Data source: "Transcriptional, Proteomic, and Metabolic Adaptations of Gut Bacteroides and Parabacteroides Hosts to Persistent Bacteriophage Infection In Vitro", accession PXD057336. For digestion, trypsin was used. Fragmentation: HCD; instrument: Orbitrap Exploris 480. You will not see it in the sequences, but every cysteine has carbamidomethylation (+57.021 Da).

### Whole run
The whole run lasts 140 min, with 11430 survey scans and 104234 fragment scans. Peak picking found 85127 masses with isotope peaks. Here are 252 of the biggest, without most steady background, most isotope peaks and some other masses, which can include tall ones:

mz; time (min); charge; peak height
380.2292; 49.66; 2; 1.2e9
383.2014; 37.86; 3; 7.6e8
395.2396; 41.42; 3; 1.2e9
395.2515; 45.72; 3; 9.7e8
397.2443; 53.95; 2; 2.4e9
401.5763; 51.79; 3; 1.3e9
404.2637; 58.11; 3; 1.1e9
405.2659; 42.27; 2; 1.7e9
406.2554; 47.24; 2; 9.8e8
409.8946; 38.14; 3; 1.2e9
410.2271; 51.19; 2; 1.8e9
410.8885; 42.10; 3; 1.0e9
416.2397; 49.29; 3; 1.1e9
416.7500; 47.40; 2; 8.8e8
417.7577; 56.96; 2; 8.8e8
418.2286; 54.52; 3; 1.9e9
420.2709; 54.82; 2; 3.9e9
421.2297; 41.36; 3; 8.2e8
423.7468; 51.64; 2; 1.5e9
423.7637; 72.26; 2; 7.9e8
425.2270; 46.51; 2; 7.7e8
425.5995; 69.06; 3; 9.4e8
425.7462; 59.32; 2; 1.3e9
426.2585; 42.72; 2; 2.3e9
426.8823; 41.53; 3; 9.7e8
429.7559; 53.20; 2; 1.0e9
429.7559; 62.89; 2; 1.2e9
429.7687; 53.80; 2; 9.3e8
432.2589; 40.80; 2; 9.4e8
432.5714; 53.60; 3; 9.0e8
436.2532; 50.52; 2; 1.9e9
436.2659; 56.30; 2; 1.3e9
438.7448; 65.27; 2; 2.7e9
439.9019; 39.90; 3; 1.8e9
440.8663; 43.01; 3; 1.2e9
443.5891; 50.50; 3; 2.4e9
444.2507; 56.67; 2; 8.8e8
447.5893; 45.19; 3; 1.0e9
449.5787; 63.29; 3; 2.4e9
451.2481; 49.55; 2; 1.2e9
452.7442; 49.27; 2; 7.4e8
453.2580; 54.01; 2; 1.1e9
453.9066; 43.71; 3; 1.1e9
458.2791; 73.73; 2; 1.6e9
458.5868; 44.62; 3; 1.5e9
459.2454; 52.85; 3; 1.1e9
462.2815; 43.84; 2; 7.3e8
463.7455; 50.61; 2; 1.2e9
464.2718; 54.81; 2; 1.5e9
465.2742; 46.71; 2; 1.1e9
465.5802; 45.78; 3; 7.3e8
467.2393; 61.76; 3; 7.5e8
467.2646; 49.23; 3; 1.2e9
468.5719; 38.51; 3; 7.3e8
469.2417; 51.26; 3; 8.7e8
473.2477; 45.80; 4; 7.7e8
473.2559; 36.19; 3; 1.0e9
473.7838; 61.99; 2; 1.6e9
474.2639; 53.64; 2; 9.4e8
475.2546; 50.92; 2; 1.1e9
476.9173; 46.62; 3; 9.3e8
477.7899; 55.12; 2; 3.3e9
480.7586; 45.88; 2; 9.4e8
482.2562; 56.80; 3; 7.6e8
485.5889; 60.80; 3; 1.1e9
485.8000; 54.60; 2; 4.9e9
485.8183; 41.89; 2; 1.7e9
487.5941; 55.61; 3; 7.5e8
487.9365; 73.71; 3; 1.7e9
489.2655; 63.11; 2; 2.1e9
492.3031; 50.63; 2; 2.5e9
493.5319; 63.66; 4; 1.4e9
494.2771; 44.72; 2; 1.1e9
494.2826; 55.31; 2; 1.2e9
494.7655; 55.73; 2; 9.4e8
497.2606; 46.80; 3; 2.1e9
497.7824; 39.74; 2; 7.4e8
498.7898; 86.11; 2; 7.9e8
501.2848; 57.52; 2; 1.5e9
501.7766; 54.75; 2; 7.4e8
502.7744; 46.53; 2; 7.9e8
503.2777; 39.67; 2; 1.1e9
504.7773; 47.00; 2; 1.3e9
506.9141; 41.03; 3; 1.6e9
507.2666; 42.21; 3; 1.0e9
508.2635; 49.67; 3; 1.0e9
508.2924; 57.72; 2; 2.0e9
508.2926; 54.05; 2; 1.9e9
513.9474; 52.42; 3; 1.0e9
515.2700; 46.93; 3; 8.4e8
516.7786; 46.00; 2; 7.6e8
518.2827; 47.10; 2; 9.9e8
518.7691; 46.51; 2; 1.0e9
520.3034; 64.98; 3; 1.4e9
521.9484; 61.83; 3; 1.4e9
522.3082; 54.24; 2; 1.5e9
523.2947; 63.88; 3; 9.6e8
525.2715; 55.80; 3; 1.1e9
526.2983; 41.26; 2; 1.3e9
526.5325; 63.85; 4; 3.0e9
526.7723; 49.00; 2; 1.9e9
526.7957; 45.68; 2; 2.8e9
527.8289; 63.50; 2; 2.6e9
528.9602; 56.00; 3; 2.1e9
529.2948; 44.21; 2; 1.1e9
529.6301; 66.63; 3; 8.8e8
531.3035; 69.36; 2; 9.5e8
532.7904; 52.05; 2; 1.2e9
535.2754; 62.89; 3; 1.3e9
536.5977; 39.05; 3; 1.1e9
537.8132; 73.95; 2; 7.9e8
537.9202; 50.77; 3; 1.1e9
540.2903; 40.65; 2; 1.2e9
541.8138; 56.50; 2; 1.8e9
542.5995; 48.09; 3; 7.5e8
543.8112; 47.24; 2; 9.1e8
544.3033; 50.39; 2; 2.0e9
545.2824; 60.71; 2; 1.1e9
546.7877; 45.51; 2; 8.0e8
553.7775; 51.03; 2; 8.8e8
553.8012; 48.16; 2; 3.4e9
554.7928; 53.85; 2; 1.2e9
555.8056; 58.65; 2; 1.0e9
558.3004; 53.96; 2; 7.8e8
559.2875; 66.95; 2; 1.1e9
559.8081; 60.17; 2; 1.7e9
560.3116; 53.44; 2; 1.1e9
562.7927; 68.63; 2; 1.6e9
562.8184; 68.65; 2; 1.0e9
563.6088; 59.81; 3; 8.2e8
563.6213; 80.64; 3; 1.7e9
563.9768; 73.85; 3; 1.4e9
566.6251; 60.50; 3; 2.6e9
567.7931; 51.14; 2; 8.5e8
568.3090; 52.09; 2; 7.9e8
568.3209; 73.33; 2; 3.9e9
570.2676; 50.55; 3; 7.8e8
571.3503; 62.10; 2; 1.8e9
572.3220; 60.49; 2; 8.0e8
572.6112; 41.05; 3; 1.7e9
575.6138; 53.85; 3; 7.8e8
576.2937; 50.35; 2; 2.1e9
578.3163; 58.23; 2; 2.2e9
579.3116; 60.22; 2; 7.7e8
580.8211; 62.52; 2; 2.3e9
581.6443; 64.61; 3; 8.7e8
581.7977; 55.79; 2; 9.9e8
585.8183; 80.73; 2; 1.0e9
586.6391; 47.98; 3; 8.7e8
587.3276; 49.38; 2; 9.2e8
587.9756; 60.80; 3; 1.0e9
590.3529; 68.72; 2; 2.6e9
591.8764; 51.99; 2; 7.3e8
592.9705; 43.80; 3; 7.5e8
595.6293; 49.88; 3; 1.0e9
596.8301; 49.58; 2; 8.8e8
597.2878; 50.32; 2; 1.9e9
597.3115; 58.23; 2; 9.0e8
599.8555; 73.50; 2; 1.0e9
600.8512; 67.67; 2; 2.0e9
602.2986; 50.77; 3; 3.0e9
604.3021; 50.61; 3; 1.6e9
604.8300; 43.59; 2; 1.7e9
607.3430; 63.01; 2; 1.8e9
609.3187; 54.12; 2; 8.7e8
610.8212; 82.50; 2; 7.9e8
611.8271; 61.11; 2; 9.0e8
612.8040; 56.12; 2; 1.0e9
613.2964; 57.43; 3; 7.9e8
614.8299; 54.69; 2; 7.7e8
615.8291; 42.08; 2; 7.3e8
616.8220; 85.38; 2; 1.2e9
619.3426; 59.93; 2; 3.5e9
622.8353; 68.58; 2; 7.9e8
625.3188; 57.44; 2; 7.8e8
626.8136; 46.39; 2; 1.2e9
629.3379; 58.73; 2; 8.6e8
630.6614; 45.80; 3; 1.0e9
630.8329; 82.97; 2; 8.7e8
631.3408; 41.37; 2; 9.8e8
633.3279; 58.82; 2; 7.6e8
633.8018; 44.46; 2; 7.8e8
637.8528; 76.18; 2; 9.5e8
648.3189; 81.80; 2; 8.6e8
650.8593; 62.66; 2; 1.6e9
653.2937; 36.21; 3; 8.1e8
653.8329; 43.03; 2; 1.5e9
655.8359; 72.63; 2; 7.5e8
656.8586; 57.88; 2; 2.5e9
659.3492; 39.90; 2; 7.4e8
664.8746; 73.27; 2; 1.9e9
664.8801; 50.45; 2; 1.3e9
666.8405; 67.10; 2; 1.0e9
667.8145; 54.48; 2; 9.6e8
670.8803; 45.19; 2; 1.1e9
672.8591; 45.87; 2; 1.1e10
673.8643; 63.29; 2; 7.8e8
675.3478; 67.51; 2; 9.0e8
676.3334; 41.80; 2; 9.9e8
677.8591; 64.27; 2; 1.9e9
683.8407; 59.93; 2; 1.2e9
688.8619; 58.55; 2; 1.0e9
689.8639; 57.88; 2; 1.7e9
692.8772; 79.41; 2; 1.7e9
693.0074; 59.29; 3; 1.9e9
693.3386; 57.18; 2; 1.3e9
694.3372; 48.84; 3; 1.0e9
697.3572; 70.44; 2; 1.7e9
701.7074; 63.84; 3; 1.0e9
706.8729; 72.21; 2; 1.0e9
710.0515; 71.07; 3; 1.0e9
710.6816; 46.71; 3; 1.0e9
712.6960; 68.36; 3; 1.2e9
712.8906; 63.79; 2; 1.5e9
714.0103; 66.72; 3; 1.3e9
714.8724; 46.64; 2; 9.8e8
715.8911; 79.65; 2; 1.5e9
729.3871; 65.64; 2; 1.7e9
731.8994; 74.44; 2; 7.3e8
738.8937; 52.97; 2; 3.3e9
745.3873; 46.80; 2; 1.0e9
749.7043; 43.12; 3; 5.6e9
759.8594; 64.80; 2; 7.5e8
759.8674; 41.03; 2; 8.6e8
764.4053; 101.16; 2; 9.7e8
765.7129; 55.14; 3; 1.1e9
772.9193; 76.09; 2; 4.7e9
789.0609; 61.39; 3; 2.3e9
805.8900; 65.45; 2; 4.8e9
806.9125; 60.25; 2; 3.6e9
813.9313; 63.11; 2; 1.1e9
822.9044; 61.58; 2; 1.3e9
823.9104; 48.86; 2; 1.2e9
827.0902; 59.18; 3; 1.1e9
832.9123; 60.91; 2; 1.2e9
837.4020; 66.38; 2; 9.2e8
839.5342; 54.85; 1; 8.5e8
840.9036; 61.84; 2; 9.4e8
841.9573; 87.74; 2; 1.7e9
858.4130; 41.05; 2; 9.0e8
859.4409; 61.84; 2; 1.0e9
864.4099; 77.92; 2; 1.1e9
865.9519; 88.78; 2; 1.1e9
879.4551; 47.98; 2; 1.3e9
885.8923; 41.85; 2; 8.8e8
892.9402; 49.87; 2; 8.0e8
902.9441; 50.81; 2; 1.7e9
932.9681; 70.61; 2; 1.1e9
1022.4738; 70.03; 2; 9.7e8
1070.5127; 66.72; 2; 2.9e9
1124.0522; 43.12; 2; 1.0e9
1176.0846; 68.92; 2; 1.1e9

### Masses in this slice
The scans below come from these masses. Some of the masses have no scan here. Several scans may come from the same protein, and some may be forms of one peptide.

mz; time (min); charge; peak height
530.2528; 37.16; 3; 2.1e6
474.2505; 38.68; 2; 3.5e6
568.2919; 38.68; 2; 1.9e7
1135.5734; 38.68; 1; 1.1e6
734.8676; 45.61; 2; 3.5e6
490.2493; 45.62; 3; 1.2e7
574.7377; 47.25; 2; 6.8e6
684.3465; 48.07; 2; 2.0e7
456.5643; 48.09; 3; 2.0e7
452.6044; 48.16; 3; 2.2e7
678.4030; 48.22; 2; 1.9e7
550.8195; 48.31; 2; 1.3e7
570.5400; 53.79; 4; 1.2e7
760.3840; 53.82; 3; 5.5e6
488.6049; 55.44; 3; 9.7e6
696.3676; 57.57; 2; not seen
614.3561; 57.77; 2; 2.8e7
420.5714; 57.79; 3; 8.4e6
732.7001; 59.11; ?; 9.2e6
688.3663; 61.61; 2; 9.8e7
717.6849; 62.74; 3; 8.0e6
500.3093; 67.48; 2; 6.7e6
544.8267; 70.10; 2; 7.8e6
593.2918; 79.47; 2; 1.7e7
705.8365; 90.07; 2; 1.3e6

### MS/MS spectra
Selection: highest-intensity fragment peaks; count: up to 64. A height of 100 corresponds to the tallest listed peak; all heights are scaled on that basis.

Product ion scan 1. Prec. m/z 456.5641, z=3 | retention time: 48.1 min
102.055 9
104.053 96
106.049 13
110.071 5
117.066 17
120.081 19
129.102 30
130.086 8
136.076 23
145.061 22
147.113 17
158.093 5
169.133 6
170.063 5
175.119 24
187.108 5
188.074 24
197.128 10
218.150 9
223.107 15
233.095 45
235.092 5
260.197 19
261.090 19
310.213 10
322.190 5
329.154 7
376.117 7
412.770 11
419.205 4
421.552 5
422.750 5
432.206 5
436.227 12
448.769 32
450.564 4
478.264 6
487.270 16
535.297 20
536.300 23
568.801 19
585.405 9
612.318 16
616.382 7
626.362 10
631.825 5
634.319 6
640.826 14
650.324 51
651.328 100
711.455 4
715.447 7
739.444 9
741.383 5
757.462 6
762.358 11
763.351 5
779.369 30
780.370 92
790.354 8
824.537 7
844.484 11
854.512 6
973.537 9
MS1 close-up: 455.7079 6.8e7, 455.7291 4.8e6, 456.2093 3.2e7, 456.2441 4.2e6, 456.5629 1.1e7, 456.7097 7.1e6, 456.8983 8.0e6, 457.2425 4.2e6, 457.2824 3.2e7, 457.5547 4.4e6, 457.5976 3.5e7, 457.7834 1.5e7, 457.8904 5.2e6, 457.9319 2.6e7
Rank 1: SGSYEEVLREAK (prob. 99%)
Protein: UPF0145 protein DW712_08030 (DW712_08030, A0A139KTT9, Bacteroides intestinalis)
Fragment matches: 147.113 [y1] | 218.150 [y2] | 616.382 [y5] | 715.447 [y6] | 844.484 [y7] | 422.750 [y7^2] | 973.537 [y8] | 487.270 [y8^2] | 568.801 [y9^2] | 612.318 [y10^2] | 640.826 [y11^2] | 145.061 [b2] | 129.102 [y1-18] | 130.086 [y1-17] | 478.264 [y8-18^2] | 631.825 [y11-18^2] | 117.066 [a2] | 450.564 [precursor-18^3] | 102.055 [immonium E] | 136.076 [immonium Y]
Another precursor seems to contribute: MEDVNFR, charge 2, m/z 455.71; its peaks: 175.119 [y1] | 261.090 [b2] | 322.190 [y2] | 376.117 [b3] | 436.227 [y3] | 535.297 [y4] | 650.324 [y5] | 779.369 [y6]

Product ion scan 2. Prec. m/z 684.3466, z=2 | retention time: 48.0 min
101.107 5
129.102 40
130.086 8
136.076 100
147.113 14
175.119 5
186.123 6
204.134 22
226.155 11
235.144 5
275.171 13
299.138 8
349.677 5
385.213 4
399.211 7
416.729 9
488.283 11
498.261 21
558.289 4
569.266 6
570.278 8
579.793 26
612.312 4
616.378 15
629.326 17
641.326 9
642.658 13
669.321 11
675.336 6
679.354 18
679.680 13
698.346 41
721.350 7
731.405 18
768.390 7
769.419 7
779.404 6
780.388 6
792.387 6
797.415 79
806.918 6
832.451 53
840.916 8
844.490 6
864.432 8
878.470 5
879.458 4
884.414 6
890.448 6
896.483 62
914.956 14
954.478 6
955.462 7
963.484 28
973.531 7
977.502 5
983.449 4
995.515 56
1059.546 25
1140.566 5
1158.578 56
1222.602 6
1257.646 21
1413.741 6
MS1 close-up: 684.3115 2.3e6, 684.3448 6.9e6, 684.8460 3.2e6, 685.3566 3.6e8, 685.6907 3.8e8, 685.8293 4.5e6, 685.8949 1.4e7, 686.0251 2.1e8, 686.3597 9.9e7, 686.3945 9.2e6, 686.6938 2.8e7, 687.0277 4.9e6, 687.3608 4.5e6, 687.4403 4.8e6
The same neutral mass as scan 1, in a different charge state and at about the same time. Recurring here: scan 1's y1, y5, y7, y8 and y10^2.
Rank 1: SGSYEEVLREAK (prob. 90%)
Protein: UPF0145 protein DW712_08030 (DW712_08030, A0A139KTT9, Bacteroides intestinalis)
Fragment matches: 147.113 [y1] | 616.378 [y5] | 844.490 [y7] | 973.531 [y8] | 612.312 [y10^2] | 129.102 [y1-18] | 130.086 [y1-17] | 675.336 [precursor-18^2] | 101.107 [immonium K] | 136.076 [immonium Y]

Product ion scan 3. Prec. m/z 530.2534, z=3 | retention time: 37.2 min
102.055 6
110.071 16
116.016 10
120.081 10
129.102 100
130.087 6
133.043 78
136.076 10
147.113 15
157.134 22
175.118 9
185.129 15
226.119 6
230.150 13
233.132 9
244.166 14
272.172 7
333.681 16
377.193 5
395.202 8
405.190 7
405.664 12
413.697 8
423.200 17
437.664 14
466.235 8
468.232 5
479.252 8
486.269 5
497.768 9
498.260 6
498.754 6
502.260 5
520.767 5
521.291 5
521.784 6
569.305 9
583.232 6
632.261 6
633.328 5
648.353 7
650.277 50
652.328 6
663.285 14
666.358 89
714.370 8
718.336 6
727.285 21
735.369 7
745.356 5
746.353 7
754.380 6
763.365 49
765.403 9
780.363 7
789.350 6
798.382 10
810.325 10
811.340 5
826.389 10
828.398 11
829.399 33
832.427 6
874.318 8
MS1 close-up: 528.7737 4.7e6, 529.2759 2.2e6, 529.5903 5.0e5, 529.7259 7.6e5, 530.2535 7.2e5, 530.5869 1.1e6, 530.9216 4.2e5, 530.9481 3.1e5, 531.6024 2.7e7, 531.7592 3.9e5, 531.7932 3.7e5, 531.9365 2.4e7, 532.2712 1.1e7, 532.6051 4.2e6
Rank 1: KQDYDICPSTHPK (prob. 99%)
Protein: Type II toxin-antitoxin system HipA family toxin (DWX27_23595, A0A3E4KWY9, Bacteroides intestinalis)
Fragment matches: 147.113 [y1] | 244.166 [y2] | 569.305 [y5] | 666.358 [y6] | 333.681 [y6^2] | 826.389 [y7] | 413.697 [y7^2] | 650.277 [b5] | 763.365 [b6] | 129.102 [y1-18] | 130.087 [y1-17] | 648.353 [y6-18] | 405.190 [y7-17^2] | 120.081 [b2-18^2] | 632.261 [b5-18] | 745.356 [b6-18] | 735.369 [a6] | 423.200 [internal PSTH] | 110.071 [immonium H] | 133.043 [immonium C(cam)] | 136.076 [immonium Y]

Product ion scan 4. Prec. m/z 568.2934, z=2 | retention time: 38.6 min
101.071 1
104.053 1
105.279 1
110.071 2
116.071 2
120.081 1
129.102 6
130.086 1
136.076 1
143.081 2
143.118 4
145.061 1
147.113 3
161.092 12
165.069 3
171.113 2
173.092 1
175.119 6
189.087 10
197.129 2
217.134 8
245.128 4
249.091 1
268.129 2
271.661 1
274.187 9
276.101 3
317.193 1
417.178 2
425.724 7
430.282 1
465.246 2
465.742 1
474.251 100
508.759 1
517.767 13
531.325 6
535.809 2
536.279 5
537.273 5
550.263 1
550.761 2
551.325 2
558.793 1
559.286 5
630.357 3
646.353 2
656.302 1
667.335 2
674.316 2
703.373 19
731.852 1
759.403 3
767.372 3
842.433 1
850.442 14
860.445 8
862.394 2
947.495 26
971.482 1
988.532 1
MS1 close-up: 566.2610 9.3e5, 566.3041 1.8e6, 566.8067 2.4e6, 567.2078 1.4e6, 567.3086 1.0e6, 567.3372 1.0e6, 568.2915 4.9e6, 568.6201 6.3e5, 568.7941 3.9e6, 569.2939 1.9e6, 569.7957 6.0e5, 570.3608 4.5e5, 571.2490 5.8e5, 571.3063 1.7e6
Rank 1: TSPFGDKEVR (prob. 99%)
Protein: NigD-like protein (BILFYP9_04462, A0A6N2XA68, Bacteroides intestinalis)
Fragment matches: 175.119 [y1] | 274.187 [y2] | 531.325 [y4] | 646.353 [y5] | 703.373 [y6] | 850.442 [y7] | 425.724 [y7^2] | 947.495 [y8] | 474.251 [y8^2] | 517.767 [y9^2] | 189.087 [b2] | 862.394 [b8] | 465.246 [y8-18^2] | 465.742 [y8-17^2] | 508.759 [y9-18^2] | 268.129 [b3-18] | 161.092 [a2] | 559.286 [precursor-18^2] | 217.134 [internal PF-28] | 245.128 [internal PF] | 417.178 [internal PFGD] | 674.316 [internal PFGDKE] | 120.081 [immonium F]

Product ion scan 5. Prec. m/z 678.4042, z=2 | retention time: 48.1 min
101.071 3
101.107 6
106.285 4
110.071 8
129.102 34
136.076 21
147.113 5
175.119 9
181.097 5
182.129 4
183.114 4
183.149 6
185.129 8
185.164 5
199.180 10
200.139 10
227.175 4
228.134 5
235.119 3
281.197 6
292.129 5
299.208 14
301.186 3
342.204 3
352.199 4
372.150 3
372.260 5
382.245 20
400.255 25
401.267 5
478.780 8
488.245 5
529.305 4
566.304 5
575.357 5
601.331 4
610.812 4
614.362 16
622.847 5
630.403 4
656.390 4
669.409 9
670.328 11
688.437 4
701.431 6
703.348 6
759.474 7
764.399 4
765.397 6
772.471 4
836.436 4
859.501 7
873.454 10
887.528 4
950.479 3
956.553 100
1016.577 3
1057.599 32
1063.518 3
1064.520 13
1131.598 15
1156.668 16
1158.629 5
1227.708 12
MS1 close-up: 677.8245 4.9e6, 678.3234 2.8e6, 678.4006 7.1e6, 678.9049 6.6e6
Rank 1: KAVTPSAAAITAVR (prob. 99%)
Protein: NigD-like protein (BILFYP9_04462, A0A6N2XA68, Bacteroides intestinalis)
Fragment matches: 175.119 [y1] | 701.431 [y7] | 772.471 [y8] | 859.501 [y9] | 956.553 [y10] | 478.780 [y10^2] | 1057.599 [y11] | 529.305 [y11^2] | 1156.668 [y12] | 1227.708 [y13] | 614.362 [y13^2] | 200.139 [b2] | 299.208 [b3] | 400.255 [b4] | 182.129 [b2-18] | 183.114 [b2-17] | 281.197 [b3-18] | 382.245 [b4-18] | 101.107 [a1] | 372.260 [a4] | 185.129 [internal AI]
Another precursor seems to contribute: ILDEQAIAGATKK, charge 2, m/z 679.39; its peaks: 147.113 [y1] | 227.175 [b2] | 342.204 [b3] | 688.437 [y7] | 759.474 [y8] | 887.528 [y9] | 1016.577 [y10] | 1131.598 [y11]

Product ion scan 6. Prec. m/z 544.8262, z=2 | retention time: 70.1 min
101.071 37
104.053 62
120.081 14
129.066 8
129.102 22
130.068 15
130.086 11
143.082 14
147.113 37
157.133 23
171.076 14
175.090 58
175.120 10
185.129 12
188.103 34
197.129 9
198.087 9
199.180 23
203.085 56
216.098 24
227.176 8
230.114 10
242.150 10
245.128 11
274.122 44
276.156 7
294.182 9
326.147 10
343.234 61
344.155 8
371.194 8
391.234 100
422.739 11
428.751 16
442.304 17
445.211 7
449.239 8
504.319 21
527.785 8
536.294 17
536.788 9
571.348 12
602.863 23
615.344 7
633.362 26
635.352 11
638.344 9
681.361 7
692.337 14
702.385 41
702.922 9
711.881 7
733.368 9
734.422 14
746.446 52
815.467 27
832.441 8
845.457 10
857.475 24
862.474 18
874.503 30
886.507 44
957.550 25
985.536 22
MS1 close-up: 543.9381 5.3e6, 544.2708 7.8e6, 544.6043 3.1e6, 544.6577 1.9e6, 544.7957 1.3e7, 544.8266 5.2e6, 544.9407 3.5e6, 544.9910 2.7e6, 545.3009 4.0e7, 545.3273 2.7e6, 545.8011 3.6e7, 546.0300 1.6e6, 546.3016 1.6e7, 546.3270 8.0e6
Rank 1: ILQVFNAVGK (prob. 90%)
Protein: Type II toxin-antitoxin system HipA family toxin (DWX27_23595, A0A3E4KWY9, Bacteroides intestinalis)
Fragment matches: 147.113 [y1] | 635.352 [y6] | 734.422 [y7] | 862.474 [y8] | 227.176 [b2] | 129.102 [y1-18] | 130.086 [y1-17] | 845.457 [y8-17] | 199.180 [a2] | 101.071 [immonium Q] | 120.081 [immonium F]
Another precursor seems to contribute: MAALMEVPVK, charge 2, m/z 544.80; its peaks: 203.085 [b2] | 274.122 [b3] | 343.234 [y3] | 442.304 [y4] | 571.348 [y5] | 702.385 [y6] | 815.467 [y7] | 886.507 [y8] | 957.550 [y9]

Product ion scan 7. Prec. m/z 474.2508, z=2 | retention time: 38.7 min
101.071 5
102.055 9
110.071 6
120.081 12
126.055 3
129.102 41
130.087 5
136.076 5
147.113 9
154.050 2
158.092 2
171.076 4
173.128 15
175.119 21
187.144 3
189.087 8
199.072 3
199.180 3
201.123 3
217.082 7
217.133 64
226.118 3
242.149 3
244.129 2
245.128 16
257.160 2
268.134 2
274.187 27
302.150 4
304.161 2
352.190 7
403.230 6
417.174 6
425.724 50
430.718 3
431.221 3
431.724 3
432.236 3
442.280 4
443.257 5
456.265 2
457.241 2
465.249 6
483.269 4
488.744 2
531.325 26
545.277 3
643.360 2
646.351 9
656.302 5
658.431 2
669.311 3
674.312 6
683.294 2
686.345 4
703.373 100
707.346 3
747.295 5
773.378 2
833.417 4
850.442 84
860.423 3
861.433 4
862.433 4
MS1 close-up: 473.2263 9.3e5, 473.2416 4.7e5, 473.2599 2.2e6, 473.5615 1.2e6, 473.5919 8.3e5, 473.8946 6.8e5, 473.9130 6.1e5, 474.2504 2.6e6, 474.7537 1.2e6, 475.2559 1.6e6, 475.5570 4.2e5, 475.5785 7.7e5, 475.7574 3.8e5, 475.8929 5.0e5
Against scan 4, this peptide measures about 188.09 Da lighter. The two peak together, so the shorter may have broken off the longer in the ion source. Recurring here: that scan's y1, y2, y4, y5, y6, y7 and y7^2. Moved by the same mass: scan 4's b8 to 674.312 (b6 here).
Rank 1: PFGDKEVR (prob. 99%)
Protein: NigD-like protein (BILFYP9_04462, A0A6N2XA68, Bacteroides intestinalis)
Fragment matches: 175.119 [y1] | 274.187 [y2] | 403.230 [y3] | 531.325 [y4] | 646.351 [y5] | 703.373 [y6] | 352.190 [y6^2] | 850.442 [y7] | 425.724 [y7^2] | 245.128 [b2] | 302.150 [b3] | 417.174 [b4] | 674.312 [b6] | 773.378 [b7] | 158.092 [y1-17] | 257.160 [y2-17] | 686.345 [y6-17] | 833.417 [y7-17] | 656.302 [b6-18] | 217.133 [a2] | 465.249 [precursor-18^2] | 244.129 [internal DK] | 102.055 [immonium E] | 120.081 [immonium F]

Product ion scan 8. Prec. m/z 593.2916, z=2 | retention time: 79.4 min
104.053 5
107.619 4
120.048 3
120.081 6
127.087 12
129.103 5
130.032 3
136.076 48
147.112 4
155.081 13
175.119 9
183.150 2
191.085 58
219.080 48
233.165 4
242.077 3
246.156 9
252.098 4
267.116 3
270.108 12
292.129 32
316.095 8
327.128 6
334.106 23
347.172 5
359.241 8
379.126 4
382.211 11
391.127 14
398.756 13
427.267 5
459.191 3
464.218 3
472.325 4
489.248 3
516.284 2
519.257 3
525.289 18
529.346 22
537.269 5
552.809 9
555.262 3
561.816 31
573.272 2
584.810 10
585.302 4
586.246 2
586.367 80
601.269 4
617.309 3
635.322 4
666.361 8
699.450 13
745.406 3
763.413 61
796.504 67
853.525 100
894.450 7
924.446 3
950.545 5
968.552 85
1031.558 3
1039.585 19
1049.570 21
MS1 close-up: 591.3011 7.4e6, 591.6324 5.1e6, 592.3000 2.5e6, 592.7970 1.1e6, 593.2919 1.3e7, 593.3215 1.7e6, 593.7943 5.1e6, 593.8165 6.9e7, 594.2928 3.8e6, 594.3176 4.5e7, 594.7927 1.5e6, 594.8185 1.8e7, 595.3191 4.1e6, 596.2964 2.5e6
Rank 1: AGYMPPFFQK (prob. 90%)
Protein: Glutamate/gamma-aminobutyrate antiporter (gadC, A0A6N2W0L8, Bacteroides intestinalis)
Fragment matches: 147.112 [y1] | 666.361 [y5] | 763.413 [y6] | 382.211 [y6^2] | 894.450 [y7] | 292.129 [b3] | 129.103 [y1-18] | 104.053 [immonium M] | 120.081 [immonium F] | 136.076 [immonium Y]
Another precursor seems to contribute: M[Oxidation]ADGPLGGLLAR, charge 2, m/z 593.82; its peaks: 175.119 [y1] | 219.080 [b2] | 246.156 [y2] | 334.106 [b3] | 359.241 [y3] | 391.127 [b4] | 472.325 [y4] | 529.346 [y5] | 586.367 [y6] | 601.269 [b6] | 699.450 [y7] | 796.504 [y8] | 853.525 [y9] | 968.552 [y10] | 1039.585 [y11]

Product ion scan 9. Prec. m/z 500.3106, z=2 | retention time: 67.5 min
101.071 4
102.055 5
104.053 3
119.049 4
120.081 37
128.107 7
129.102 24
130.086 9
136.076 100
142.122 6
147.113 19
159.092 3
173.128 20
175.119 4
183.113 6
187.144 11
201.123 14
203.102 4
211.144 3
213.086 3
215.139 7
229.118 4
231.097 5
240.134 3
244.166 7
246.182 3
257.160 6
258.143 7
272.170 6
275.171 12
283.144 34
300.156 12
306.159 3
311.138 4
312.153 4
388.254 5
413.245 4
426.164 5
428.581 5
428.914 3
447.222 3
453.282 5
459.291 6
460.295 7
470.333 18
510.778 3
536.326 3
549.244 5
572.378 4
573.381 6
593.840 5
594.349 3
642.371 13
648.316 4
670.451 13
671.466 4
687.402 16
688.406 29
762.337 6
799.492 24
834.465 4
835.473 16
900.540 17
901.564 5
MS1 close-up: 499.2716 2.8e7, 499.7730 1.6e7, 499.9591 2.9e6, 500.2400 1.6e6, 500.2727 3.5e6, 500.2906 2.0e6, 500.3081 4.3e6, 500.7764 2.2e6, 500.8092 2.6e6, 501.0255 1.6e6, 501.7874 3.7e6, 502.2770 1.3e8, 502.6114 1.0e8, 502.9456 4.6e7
Rank 1: VTESLPLLK (prob. 90%)
Protein: Type II toxin-antitoxin system HipA family toxin (DWX27_23595, A0A3E4KWY9, Bacteroides intestinalis)
Fragment matches: 147.113 [y1] | 470.333 [y4] | 670.451 [y6] | 799.492 [y7] | 900.540 [y8] | 201.123 [b2] | 129.102 [y1-18] | 130.086 [y1-17] | 183.113 [b2-18] | 312.153 [b3-18] | 173.128 [a2] | 102.055 [immonium E]
Another precursor seems to contribute: YFDIAIQK, charge 2, m/z 499.27; its peaks: 275.171 [y2] | 311.138 [b2] | 388.254 [y3] | 426.164 [b3] | 459.291 [y4] | 572.378 [y5] | 687.402 [y6]

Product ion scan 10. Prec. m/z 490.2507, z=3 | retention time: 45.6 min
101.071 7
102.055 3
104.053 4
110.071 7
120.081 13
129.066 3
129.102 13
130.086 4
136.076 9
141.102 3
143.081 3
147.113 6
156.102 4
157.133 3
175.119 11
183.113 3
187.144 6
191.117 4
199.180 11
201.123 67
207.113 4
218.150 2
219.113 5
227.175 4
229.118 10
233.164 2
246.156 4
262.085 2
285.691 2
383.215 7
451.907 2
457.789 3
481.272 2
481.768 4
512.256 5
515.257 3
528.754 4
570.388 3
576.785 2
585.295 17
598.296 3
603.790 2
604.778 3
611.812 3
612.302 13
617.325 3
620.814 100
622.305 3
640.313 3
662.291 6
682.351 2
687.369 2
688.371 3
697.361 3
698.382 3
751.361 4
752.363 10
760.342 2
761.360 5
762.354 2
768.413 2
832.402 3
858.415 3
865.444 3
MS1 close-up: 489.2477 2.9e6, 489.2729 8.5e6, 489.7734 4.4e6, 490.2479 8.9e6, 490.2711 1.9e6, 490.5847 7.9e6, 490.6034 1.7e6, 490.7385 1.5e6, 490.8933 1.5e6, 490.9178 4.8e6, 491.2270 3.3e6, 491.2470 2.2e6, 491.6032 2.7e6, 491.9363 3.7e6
Rank 1: DIALREMQEHAR (prob. 99%)
Protein: UPF0145 protein DW712_08030 (DW712_08030, A0A139KTT9, Bacteroides intestinalis)
Fragment matches: 175.119 [y1] | 246.156 [y2] | 383.215 [y3] | 512.256 [y4] | 640.313 [y5] | 528.754 [y8^2] | 585.295 [y9^2] | 620.814 [y10^2] | 451.907 [y11^3] | 229.118 [b2] | 698.382 [b6] | 622.305 [y5-18] | 576.785 [y9-17^2] | 611.812 [y10-18^2] | 201.123 [a2] | 101.071 [immonium Q] | 102.055 [immonium E] | 104.053 [immonium M] | 110.071 [immonium H]
Another precursor seems to contribute: FAVM[Oxidation]NPER, charge 2, m/z 490.24; its peaks: 219.113 [b2] | 515.257 [y4] | 662.291 [y5] | 761.360 [y6] | 832.402 [y7]

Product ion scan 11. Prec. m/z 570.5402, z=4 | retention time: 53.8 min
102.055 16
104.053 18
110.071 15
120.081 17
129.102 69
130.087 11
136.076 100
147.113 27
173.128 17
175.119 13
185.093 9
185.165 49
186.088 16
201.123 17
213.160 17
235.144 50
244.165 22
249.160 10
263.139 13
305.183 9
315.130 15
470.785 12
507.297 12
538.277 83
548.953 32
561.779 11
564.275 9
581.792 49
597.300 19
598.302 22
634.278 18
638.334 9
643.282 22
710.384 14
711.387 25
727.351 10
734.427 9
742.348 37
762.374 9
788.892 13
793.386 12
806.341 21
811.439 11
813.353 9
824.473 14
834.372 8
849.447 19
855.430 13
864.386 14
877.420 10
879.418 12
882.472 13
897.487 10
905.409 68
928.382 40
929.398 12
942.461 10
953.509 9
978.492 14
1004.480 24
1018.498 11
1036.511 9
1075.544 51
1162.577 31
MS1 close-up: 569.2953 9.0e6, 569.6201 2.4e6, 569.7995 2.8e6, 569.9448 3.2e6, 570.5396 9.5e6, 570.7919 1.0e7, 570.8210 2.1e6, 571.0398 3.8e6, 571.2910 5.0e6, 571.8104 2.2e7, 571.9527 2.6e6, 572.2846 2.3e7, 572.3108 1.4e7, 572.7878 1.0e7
Rank 1: VYNDRDAAVISPEDNLTMKK (prob. 99%)
Protein: Type II toxin-antitoxin system HipA family toxin (DWX27_23595, A0A3E4KWY9, Bacteroides intestinalis)
Fragment matches: 147.113 [y1] | 507.297 [y4] | 734.427 [y6] | 849.447 [y7] | 978.492 [y8] | 1075.544 [y9] | 538.277 [y9^2] | 1162.577 [y10] | 581.792 [y10^2] | 638.334 [y11^2] | 263.139 [b2] | 834.372 [b7] | 905.409 [b8] | 1004.480 [b9] | 129.102 [y1-18] | 130.087 [y1-17] | 235.144 [a2] | 877.420 [a8] | 173.128 [internal IS-28] | 185.093 [internal SP] | 185.165 [internal VI-28] | 201.123 [internal IS] | 213.160 [internal VI] | 102.055 [immonium E] | 104.053 [immonium M] | 136.076 [immonium Y]

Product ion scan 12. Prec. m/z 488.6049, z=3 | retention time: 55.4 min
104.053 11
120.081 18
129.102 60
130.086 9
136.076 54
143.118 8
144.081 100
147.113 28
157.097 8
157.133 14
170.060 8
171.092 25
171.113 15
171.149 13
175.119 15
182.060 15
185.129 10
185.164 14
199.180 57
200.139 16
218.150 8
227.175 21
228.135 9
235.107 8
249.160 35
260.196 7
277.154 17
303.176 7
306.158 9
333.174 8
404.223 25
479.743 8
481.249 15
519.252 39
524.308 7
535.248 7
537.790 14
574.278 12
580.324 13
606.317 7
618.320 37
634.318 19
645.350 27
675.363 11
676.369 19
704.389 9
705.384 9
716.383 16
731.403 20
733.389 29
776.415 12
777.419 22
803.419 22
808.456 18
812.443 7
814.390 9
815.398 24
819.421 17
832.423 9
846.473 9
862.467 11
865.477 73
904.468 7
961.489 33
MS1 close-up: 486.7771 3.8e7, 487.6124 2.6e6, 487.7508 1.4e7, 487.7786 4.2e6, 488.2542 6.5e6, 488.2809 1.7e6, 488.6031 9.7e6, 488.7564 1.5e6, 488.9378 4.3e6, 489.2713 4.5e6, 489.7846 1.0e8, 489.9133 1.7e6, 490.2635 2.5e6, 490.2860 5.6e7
Rank 1: LIYLGTSAGGMRPK (prob. 99%)
Protein: Type II toxin-antitoxin system HipA family toxin (DWX27_23595, A0A3E4KWY9, Bacteroides intestinalis)
Fragment matches: 147.113 [y1] | 645.350 [y6] | 716.383 [y7] | 803.419 [y8] | 904.468 [y9] | 961.489 [y10] | 481.249 [y10^2] | 537.790 [y11^2] | 227.175 [b2] | 129.102 [y1-18] | 130.086 [y1-17] | 199.180 [a2] | 104.053 [immonium M] | 136.076 [immonium Y]
Another precursor seems to contribute: AKGYDVVIVDTAGR, charge 3, m/z 488.60; its peaks: 175.119 [y1] | 200.139 [b2] | 303.176 [y3] | 404.223 [y4] | 519.252 [y5] | 535.248 [b5] | 618.320 [y6] | 634.318 [b6] | 731.403 [y7] | 733.389 [b7] | 846.473 [b8]

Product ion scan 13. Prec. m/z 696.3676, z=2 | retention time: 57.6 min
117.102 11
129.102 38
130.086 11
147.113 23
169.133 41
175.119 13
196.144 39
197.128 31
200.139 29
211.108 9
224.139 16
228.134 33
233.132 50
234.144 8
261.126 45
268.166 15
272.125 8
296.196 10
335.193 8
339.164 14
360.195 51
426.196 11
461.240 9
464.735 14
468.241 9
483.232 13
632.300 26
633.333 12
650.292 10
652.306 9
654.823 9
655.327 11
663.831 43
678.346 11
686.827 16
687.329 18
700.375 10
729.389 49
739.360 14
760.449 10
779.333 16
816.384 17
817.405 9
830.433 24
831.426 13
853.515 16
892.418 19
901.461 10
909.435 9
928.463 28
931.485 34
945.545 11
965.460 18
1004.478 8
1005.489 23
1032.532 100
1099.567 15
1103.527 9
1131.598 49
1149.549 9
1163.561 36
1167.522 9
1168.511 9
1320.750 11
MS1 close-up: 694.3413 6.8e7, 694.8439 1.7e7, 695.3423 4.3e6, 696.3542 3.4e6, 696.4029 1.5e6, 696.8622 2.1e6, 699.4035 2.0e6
Rank 1: M[Oxidation]LVTTTPTIEGGR (prob. 90%)
Protein: UPF0145 protein DW712_08030 (DW712_08030, A0A139KTT9, Bacteroides intestinalis)
Fragment matches: 175.119 [y1] | 729.389 [y7] | 830.433 [y8] | 931.485 [y9] | 1032.532 [y10] | 1131.598 [y11] | 261.126 [b2] | 360.195 [b3] | 461.240 [b4] | 197.128 [b2-64] | 296.196 [b3-64] | 233.132 [a2]

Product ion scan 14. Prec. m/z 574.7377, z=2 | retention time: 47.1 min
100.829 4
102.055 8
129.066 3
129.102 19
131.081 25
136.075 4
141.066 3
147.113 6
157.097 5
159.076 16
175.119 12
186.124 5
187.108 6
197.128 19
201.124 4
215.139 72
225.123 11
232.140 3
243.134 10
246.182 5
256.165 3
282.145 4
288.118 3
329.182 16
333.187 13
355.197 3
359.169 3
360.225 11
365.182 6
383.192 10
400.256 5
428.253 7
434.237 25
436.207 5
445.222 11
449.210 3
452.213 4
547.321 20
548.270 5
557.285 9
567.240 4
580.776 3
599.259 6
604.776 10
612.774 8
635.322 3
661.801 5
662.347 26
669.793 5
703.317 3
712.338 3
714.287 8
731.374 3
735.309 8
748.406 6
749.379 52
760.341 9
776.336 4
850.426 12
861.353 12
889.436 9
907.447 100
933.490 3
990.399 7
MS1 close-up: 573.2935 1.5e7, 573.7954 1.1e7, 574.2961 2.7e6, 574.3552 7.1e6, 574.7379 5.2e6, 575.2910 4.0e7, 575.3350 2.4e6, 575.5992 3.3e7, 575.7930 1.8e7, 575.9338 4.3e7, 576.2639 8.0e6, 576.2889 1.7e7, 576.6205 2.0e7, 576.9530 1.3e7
Rank 1: SAEFDYCTR (prob. 90%)
Protein: NigD-like protein (BILFYP9_04462, A0A6N2XA68, Bacteroides intestinalis)
Fragment matches: 175.119 [y1] | 599.259 [y4] | 714.287 [y5] | 861.353 [y6] | 990.399 [y7] | 159.076 [b2] | 288.118 [b3] | 141.066 [b2-18] | 131.081 [a2] | 102.055 [immonium E] | 136.075 [immonium Y]
Another precursor seems to contribute: EIGTSDITGTR, charge 2, m/z 575.29; its peaks: 243.134 [b2] | 333.187 [y3] | 434.237 [y4] | 547.321 [y5] | 662.347 [y6] | 749.379 [y7] | 850.426 [y8] | 907.447 [y9]

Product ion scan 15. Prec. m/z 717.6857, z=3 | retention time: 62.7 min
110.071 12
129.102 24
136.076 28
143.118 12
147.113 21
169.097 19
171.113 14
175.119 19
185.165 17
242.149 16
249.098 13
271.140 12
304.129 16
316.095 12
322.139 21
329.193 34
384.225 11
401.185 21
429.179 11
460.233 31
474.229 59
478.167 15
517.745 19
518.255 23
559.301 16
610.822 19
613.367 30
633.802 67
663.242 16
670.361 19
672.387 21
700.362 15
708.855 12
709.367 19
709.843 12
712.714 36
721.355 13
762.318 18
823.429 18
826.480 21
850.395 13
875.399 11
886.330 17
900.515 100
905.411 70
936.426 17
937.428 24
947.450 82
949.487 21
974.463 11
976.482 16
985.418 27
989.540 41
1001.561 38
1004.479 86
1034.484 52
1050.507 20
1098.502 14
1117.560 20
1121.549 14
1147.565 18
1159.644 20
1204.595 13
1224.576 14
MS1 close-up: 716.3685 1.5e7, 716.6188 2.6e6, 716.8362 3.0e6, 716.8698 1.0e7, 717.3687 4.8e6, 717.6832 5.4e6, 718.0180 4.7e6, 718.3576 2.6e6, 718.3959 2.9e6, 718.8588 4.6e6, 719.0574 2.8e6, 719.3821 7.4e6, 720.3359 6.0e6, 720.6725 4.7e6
Relative to scan 11, the neutral mass is about 128.10 Da lighter. Shared peaks include that scan's b8, b9 and y1. Moved by the same mass, divided by the ion's charge: scan 11's y7 to 721.355 (y6 here), y8 to 850.395 (y7 here), y9 to 947.450 (y8 here), y9^2 to 474.229 (y8^2 here), y10 to 1034.484 (y9 here).
Rank 1: VYNDRDAAVISPEDNLTMK (prob. 90%)
Protein: Type II toxin-antitoxin system HipA family toxin (DWX27_23595, A0A3E4KWY9, Bacteroides intestinalis)
Fragment matches: 147.113 [y1] | 721.355 [y6] | 850.395 [y7] | 947.450 [y8] | 474.229 [y8^2] | 1034.484 [y9] | 517.745 [y9^2] | 1147.565 [y10] | 905.411 [b8] | 1004.479 [b9] | 1117.560 [b10] | 1204.595 [b11] | 129.102 [y1-18] | 976.482 [a9] | 242.149 [internal AAV] | 136.076 [immonium Y]

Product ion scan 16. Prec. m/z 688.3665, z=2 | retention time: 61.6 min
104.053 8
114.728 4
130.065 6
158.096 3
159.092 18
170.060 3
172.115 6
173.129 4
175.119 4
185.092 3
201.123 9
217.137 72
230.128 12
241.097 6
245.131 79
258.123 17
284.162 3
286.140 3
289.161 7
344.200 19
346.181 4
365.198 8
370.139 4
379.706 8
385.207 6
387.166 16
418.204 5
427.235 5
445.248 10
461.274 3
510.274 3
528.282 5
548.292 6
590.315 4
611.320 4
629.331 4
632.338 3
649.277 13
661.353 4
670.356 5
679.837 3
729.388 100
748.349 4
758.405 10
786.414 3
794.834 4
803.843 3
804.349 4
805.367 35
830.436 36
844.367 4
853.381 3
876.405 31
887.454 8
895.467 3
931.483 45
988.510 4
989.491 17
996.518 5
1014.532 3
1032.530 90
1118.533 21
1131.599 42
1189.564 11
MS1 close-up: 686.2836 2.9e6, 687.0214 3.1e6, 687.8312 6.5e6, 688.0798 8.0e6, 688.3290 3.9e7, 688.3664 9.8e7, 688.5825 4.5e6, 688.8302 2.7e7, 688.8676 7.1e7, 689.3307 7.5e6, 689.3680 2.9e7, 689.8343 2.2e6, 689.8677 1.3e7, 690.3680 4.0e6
Against scan 13, this peptide measures about 16.00 Da lighter. Shared peaks include scan 13's y1, y7, y8, y9, y10 and y11. Moved by the same mass: scan 13's b2 to 245.131, b3 to 344.200, b4 to 445.248.
Rank 1: MLVTTTPTIEGGR (prob. 99%)
Protein: UPF0145 protein DW712_08030 (DW712_08030, A0A139KTT9, Bacteroides intestinalis)
Fragment matches: 175.119 [y1] | 289.161 [y3] | 418.204 [y4] | 632.338 [y6] | 729.388 [y7] | 365.198 [y7^2] | 830.436 [y8] | 931.483 [y9] | 1032.530 [y10] | 1131.599 [y11] | 245.131 [b2] | 344.200 [b3] | 445.248 [b4] | 427.235 [b4-18] | 528.282 [b5-18] | 629.331 [b6-18] | 217.137 [a2] | 173.129 [internal VT-28] | 201.123 [internal VT] | 104.053 [immonium M]
Another precursor seems to contribute: WAELAGVSEEER, charge 2, m/z 688.33; its peaks: 258.123 [b2] | 387.166 [b3] | 649.277 [y5] | 748.349 [y6] | 805.367 [y7] | 876.405 [y8] | 989.491 [y9] | 1118.533 [y10] | 1189.564 [y11]

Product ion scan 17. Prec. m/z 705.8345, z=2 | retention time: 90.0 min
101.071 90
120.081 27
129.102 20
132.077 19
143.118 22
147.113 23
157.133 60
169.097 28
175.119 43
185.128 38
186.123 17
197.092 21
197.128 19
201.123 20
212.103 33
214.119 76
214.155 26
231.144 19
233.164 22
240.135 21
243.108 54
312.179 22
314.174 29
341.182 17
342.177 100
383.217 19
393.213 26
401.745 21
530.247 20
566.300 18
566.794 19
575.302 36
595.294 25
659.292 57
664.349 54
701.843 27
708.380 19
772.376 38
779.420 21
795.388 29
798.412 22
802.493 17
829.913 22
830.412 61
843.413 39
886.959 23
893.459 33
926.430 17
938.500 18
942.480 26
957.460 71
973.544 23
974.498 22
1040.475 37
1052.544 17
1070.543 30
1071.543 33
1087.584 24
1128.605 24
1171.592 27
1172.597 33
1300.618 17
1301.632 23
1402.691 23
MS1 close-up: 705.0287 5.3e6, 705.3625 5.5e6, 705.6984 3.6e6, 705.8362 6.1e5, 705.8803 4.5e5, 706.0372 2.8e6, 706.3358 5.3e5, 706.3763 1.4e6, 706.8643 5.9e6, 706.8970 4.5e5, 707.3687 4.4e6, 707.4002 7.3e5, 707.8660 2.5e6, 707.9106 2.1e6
Rank 1: EAGINMMPCFLK (prob. 90%)
Protein: Type II toxin-antitoxin system HipA family toxin (DWX27_23595, A0A3E4KWY9, Bacteroides intestinalis)
Fragment matches: 147.113 [y1] | 664.349 [y5] | 795.388 [y6] | 926.430 [y7] | 1040.475 [y8] | 129.102 [y1-18] | 120.081 [immonium F]
Another precursor seems to contribute: VNQIGSLTETLNAIEM[Oxidation]AHR, charge 3, m/z 705.03; its peaks: 175.119 [y1] | 214.119 [b2] | 312.179 [y2] | 342.177 [b3] | 383.217 [y3] | 530.247 [y4] | 659.292 [y5] | 772.376 [y6] | 843.413 [y7] | 957.460 [y8] | 1070.543 [y9] | 1171.592 [y10]

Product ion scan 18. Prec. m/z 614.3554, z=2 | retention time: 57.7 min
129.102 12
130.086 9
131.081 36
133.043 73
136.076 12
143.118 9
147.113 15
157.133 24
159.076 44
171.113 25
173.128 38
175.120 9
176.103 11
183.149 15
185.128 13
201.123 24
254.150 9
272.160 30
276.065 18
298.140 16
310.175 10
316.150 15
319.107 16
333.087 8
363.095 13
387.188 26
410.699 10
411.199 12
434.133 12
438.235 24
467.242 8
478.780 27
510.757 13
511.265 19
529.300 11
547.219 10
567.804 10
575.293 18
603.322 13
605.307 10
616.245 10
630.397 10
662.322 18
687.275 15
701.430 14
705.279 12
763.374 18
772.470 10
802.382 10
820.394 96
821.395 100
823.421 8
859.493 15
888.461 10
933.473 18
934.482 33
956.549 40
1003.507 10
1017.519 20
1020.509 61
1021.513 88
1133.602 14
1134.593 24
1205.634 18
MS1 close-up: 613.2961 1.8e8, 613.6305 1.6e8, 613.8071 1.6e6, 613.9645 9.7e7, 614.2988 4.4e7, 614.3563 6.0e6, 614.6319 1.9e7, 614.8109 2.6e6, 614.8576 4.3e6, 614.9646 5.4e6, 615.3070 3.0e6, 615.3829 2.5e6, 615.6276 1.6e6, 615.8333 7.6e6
Relative to scan 5, this peptide measures about 128.10 Da lighter. Recurring here: scan 5's y1, y7, y8, y9, y10, y10^2 and y11^2. Shifted by that mass: that scan's b3 to 171.113 (b2 here), b4 to 272.160 (b3 here).
Rank 1: AVTPSAAAITAVR (prob. 99%)
Protein: NigD-like protein (BILFYP9_04462, A0A6N2XA68, Bacteroides intestinalis)
Fragment matches: 175.120 [y1] | 630.397 [y6] | 701.430 [y7] | 772.470 [y8] | 859.493 [y9] | 956.549 [y10] | 478.780 [y10^2] | 529.300 [y11^2] | 171.113 [b2] | 272.160 [b3] | 254.150 [b3-18] | 438.235 [b5-18] | 143.118 [a2]
Another precursor seems to contribute: TGCDSLAISIGTSHGAYK, charge 3, m/z 613.30; its peaks: 147.113 [y1] | 159.076 [b2] | 310.175 [y2] | 319.107 [b3] | 434.133 [b4] | 575.293 [y5] | 662.322 [y6] | 763.374 [y7] | 820.394 [y8] | 933.473 [y9] | 1020.509 [y10] | 1133.602 [y11]

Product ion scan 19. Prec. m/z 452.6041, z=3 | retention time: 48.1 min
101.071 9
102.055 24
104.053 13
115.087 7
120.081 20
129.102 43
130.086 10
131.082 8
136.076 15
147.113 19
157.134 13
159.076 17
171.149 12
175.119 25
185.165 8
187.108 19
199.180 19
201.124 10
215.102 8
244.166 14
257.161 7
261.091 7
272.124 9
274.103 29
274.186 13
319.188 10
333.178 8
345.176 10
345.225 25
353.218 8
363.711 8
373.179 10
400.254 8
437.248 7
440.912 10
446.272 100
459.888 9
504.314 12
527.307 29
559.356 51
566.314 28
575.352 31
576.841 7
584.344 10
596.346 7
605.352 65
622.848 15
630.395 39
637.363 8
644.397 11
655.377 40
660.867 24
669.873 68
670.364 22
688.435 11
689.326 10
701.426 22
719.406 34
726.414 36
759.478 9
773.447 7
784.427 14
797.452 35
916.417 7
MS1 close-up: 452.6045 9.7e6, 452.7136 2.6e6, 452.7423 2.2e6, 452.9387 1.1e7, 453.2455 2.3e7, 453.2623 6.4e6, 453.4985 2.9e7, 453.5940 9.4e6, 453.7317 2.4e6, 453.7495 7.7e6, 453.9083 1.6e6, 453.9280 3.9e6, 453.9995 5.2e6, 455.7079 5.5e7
The same neutral mass as scan 5, in a different charge state and at about the same time. Shared peaks include that scan's b4, y1 and y7.
Rank 1: KAVTPSAAAITAVR (prob. 99%)
Protein: NigD-like protein (BILFYP9_04462, A0A6N2XA68, Bacteroides intestinalis)
Fragment matches: 175.119 [y1] | 274.186 [y2] | 345.225 [y3] | 446.272 [y4] | 559.356 [y5] | 630.395 [y6] | 701.426 [y7] | 400.254 [b4] | 584.344 [b6] | 655.377 [b7] | 726.414 [b8] | 363.711 [b8^2] | 797.452 [b9] | 257.161 [y2-17] | 605.352 [y13-18^2] | 637.363 [b7-18] | 319.188 [b7-18^2] | 131.082 [internal SA-28] | 159.076 [internal SA] | 201.124 [internal VT]

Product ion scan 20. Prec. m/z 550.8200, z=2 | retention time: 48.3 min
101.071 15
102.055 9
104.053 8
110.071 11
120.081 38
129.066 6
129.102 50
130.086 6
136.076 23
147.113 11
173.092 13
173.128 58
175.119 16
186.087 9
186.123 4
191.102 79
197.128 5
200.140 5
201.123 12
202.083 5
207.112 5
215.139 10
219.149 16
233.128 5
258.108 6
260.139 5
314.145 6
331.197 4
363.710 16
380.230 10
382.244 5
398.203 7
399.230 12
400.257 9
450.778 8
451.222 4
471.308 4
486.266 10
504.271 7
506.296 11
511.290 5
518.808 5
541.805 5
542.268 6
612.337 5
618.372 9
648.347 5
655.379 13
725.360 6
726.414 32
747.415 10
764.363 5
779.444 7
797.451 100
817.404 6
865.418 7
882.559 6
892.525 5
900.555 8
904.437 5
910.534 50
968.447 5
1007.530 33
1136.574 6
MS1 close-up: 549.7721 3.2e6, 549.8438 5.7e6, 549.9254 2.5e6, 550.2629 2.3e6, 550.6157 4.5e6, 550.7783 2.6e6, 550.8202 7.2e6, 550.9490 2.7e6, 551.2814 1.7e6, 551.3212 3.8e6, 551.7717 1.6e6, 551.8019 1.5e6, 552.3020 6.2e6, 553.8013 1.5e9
Against scan 19, this peptide measures about 255.17 Da lighter. Shared peaks include that scan's b4, b7, b8, b8^2 and b9. Moved by the same mass: scan 19's y4 to 191.102 (y2 here).
Rank 1: KAVTPSAAAITA (prob. 99%)
Protein: NigD-like protein (BILFYP9_04462, A0A6N2XA68, Bacteroides intestinalis)
Fragment matches: 191.102 [y2] | 200.140 [b2] | 400.257 [b4] | 655.379 [b7] | 726.414 [b8] | 363.710 [b8^2] | 797.451 [b9] | 399.230 [b9^2] | 910.534 [b10] | 506.296 [b11^2] | 173.092 [y2-18] | 382.244 [b4-18] | 779.444 [b9-18] | 892.525 [b10-18] | 173.128 [internal VT-28] | 197.128 [internal IT-18] | 201.123 [internal VT] | 215.139 [internal IT] | 398.203 [internal PSAAA] | 511.290 [internal PSAAAI]

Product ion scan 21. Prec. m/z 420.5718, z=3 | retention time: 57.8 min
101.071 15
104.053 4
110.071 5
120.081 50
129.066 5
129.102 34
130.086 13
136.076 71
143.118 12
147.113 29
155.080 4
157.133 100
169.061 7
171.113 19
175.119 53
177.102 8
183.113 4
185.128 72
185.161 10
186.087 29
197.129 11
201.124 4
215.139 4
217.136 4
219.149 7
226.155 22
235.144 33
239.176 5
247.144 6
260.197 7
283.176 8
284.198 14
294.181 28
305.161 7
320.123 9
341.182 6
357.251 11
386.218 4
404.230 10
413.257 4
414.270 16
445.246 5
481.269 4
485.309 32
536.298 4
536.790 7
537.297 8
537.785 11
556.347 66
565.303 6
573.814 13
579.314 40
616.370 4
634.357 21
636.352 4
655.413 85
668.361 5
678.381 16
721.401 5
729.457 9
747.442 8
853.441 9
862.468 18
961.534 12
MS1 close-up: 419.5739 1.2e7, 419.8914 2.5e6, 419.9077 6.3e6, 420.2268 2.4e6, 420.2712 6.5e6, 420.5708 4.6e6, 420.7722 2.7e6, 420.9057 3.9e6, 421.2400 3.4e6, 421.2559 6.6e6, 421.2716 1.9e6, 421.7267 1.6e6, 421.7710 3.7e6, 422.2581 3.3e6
Rank 1: LGQVDLPKDFK (prob. 99%)
Protein: Type II toxin-antitoxin system HipA family toxin (DWX27_23595, A0A3E4KWY9, Bacteroides intestinalis)
Fragment matches: 147.113 [y1] | 294.181 [y2] | 537.297 [y4] | 634.357 [y5] | 747.442 [y6] | 862.468 [y7] | 961.534 [y8] | 481.269 [y8^2] | 573.814 [y10^2] | 171.113 [b2] | 129.102 [y1-18] | 130.086 [y1-17] | 536.298 [y9-18^2] | 536.790 [y9-17^2] | 565.303 [y10-17^2] | 143.118 [a2] | 341.182 [internal PKD] | 101.071 [immonium Q] | 120.081 [immonium F]
Another precursor seems to contribute: ALVAAGPKL, charge 2, m/z 420.27; its peaks: 185.128 [b2] | 260.197 [y2] | 284.198 [b3] | 357.251 [y3] | 414.270 [y4] | 485.309 [y5] | 556.347 [y6] | 655.413 [y7]

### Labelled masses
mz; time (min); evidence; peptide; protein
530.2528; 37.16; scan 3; KQDYDICPSTHPK; Type II toxin-antitoxin system HipA family toxin (A0A3E4KWY9)
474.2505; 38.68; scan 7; PFGDKEVR; NigD-like protein (A0A6N2XA68)
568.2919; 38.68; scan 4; TSPFGDKEVR; NigD-like protein (A0A6N2XA68)
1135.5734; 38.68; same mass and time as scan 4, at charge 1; TSPFGDKEVR; NigD-like protein (A0A6N2XA68)
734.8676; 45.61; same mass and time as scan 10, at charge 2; DIALREMQEHAR; UPF0145 protein DW712_08030 (A0A139KTT9)
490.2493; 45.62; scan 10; DIALREMQEHAR; UPF0145 protein DW712_08030 (A0A139KTT9)
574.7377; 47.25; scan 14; SAEFDYCTR; NigD-like protein (A0A6N2XA68)
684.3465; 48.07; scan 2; SGSYEEVLREAK; UPF0145 protein DW712_08030 (A0A139KTT9)
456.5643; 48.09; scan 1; SGSYEEVLREAK; UPF0145 protein DW712_08030 (A0A139KTT9)
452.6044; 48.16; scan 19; KAVTPSAAAITAVR; NigD-like protein (A0A6N2XA68)
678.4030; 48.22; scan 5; KAVTPSAAAITAVR; NigD-like protein (A0A6N2XA68)
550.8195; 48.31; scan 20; KAVTPSAAAITA; NigD-like protein (A0A6N2XA68)
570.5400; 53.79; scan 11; VYNDRDAAVISPEDNLTMKK; Type II toxin-antitoxin system HipA family toxin (A0A3E4KWY9)
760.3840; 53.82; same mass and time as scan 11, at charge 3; VYNDRDAAVISPEDNLTMKK; Type II toxin-antitoxin system HipA family toxin (A0A3E4KWY9)
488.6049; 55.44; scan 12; LIYLGTSAGGMRPK; Type II toxin-antitoxin system HipA family toxin (A0A3E4KWY9)
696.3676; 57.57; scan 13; M[Oxidation]LVTTTPTIEGGR; UPF0145 protein DW712_08030 (A0A139KTT9)
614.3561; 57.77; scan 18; AVTPSAAAITAVR; NigD-like protein (A0A6N2XA68)
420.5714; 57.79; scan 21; LGQVDLPKDFK; Type II toxin-antitoxin system HipA family toxin (A0A3E4KWY9)
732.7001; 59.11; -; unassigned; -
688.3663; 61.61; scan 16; MLVTTTPTIEGGR; UPF0145 protein DW712_08030 (A0A139KTT9)
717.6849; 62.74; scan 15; VYNDRDAAVISPEDNLTMK; Type II toxin-antitoxin system HipA family toxin (A0A3E4KWY9)
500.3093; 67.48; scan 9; VTESLPLLK; Type II toxin-antitoxin system HipA family toxin (A0A3E4KWY9)
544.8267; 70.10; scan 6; ILQVFNAVGK; Type II toxin-antitoxin system HipA family toxin (A0A3E4KWY9)
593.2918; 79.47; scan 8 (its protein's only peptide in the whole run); AGYMPPFFQK; gadC (rests on one peptide)
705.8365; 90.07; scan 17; EAGINMMPCFLK; Type II toxin-antitoxin system HipA family toxin (A0A3E4KWY9)

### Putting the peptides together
- Scans 1, 2, 10, 13 and 16: 3 peptides of UPF0145 protein DW712_08030 (DW712_08030, A0A139KTT9, Bacteroides intestinalis). These scans cover residues 1-13 and 47-70 of its 106 residues.
- Scans 3, 6, 9, 11, 12, 15, 17 and 21: 8 peptides of Type II toxin-antitoxin system HipA family toxin (DWX27_23595, A0A3E4KWY9, Bacteroides intestinalis). These scans cover residues 39-51, 98-106, 145-178, 192-202, 229-240 and 380-389 of its 423 residues.
- Scans 4, 5, 7, 14, 18, 19 and 20: 6 peptides of NigD-like protein (BILFYP9_04462, A0A6N2XA68, Bacteroides intestinalis). These scans cover residues 79-88 and 230-252 of its 258 residues.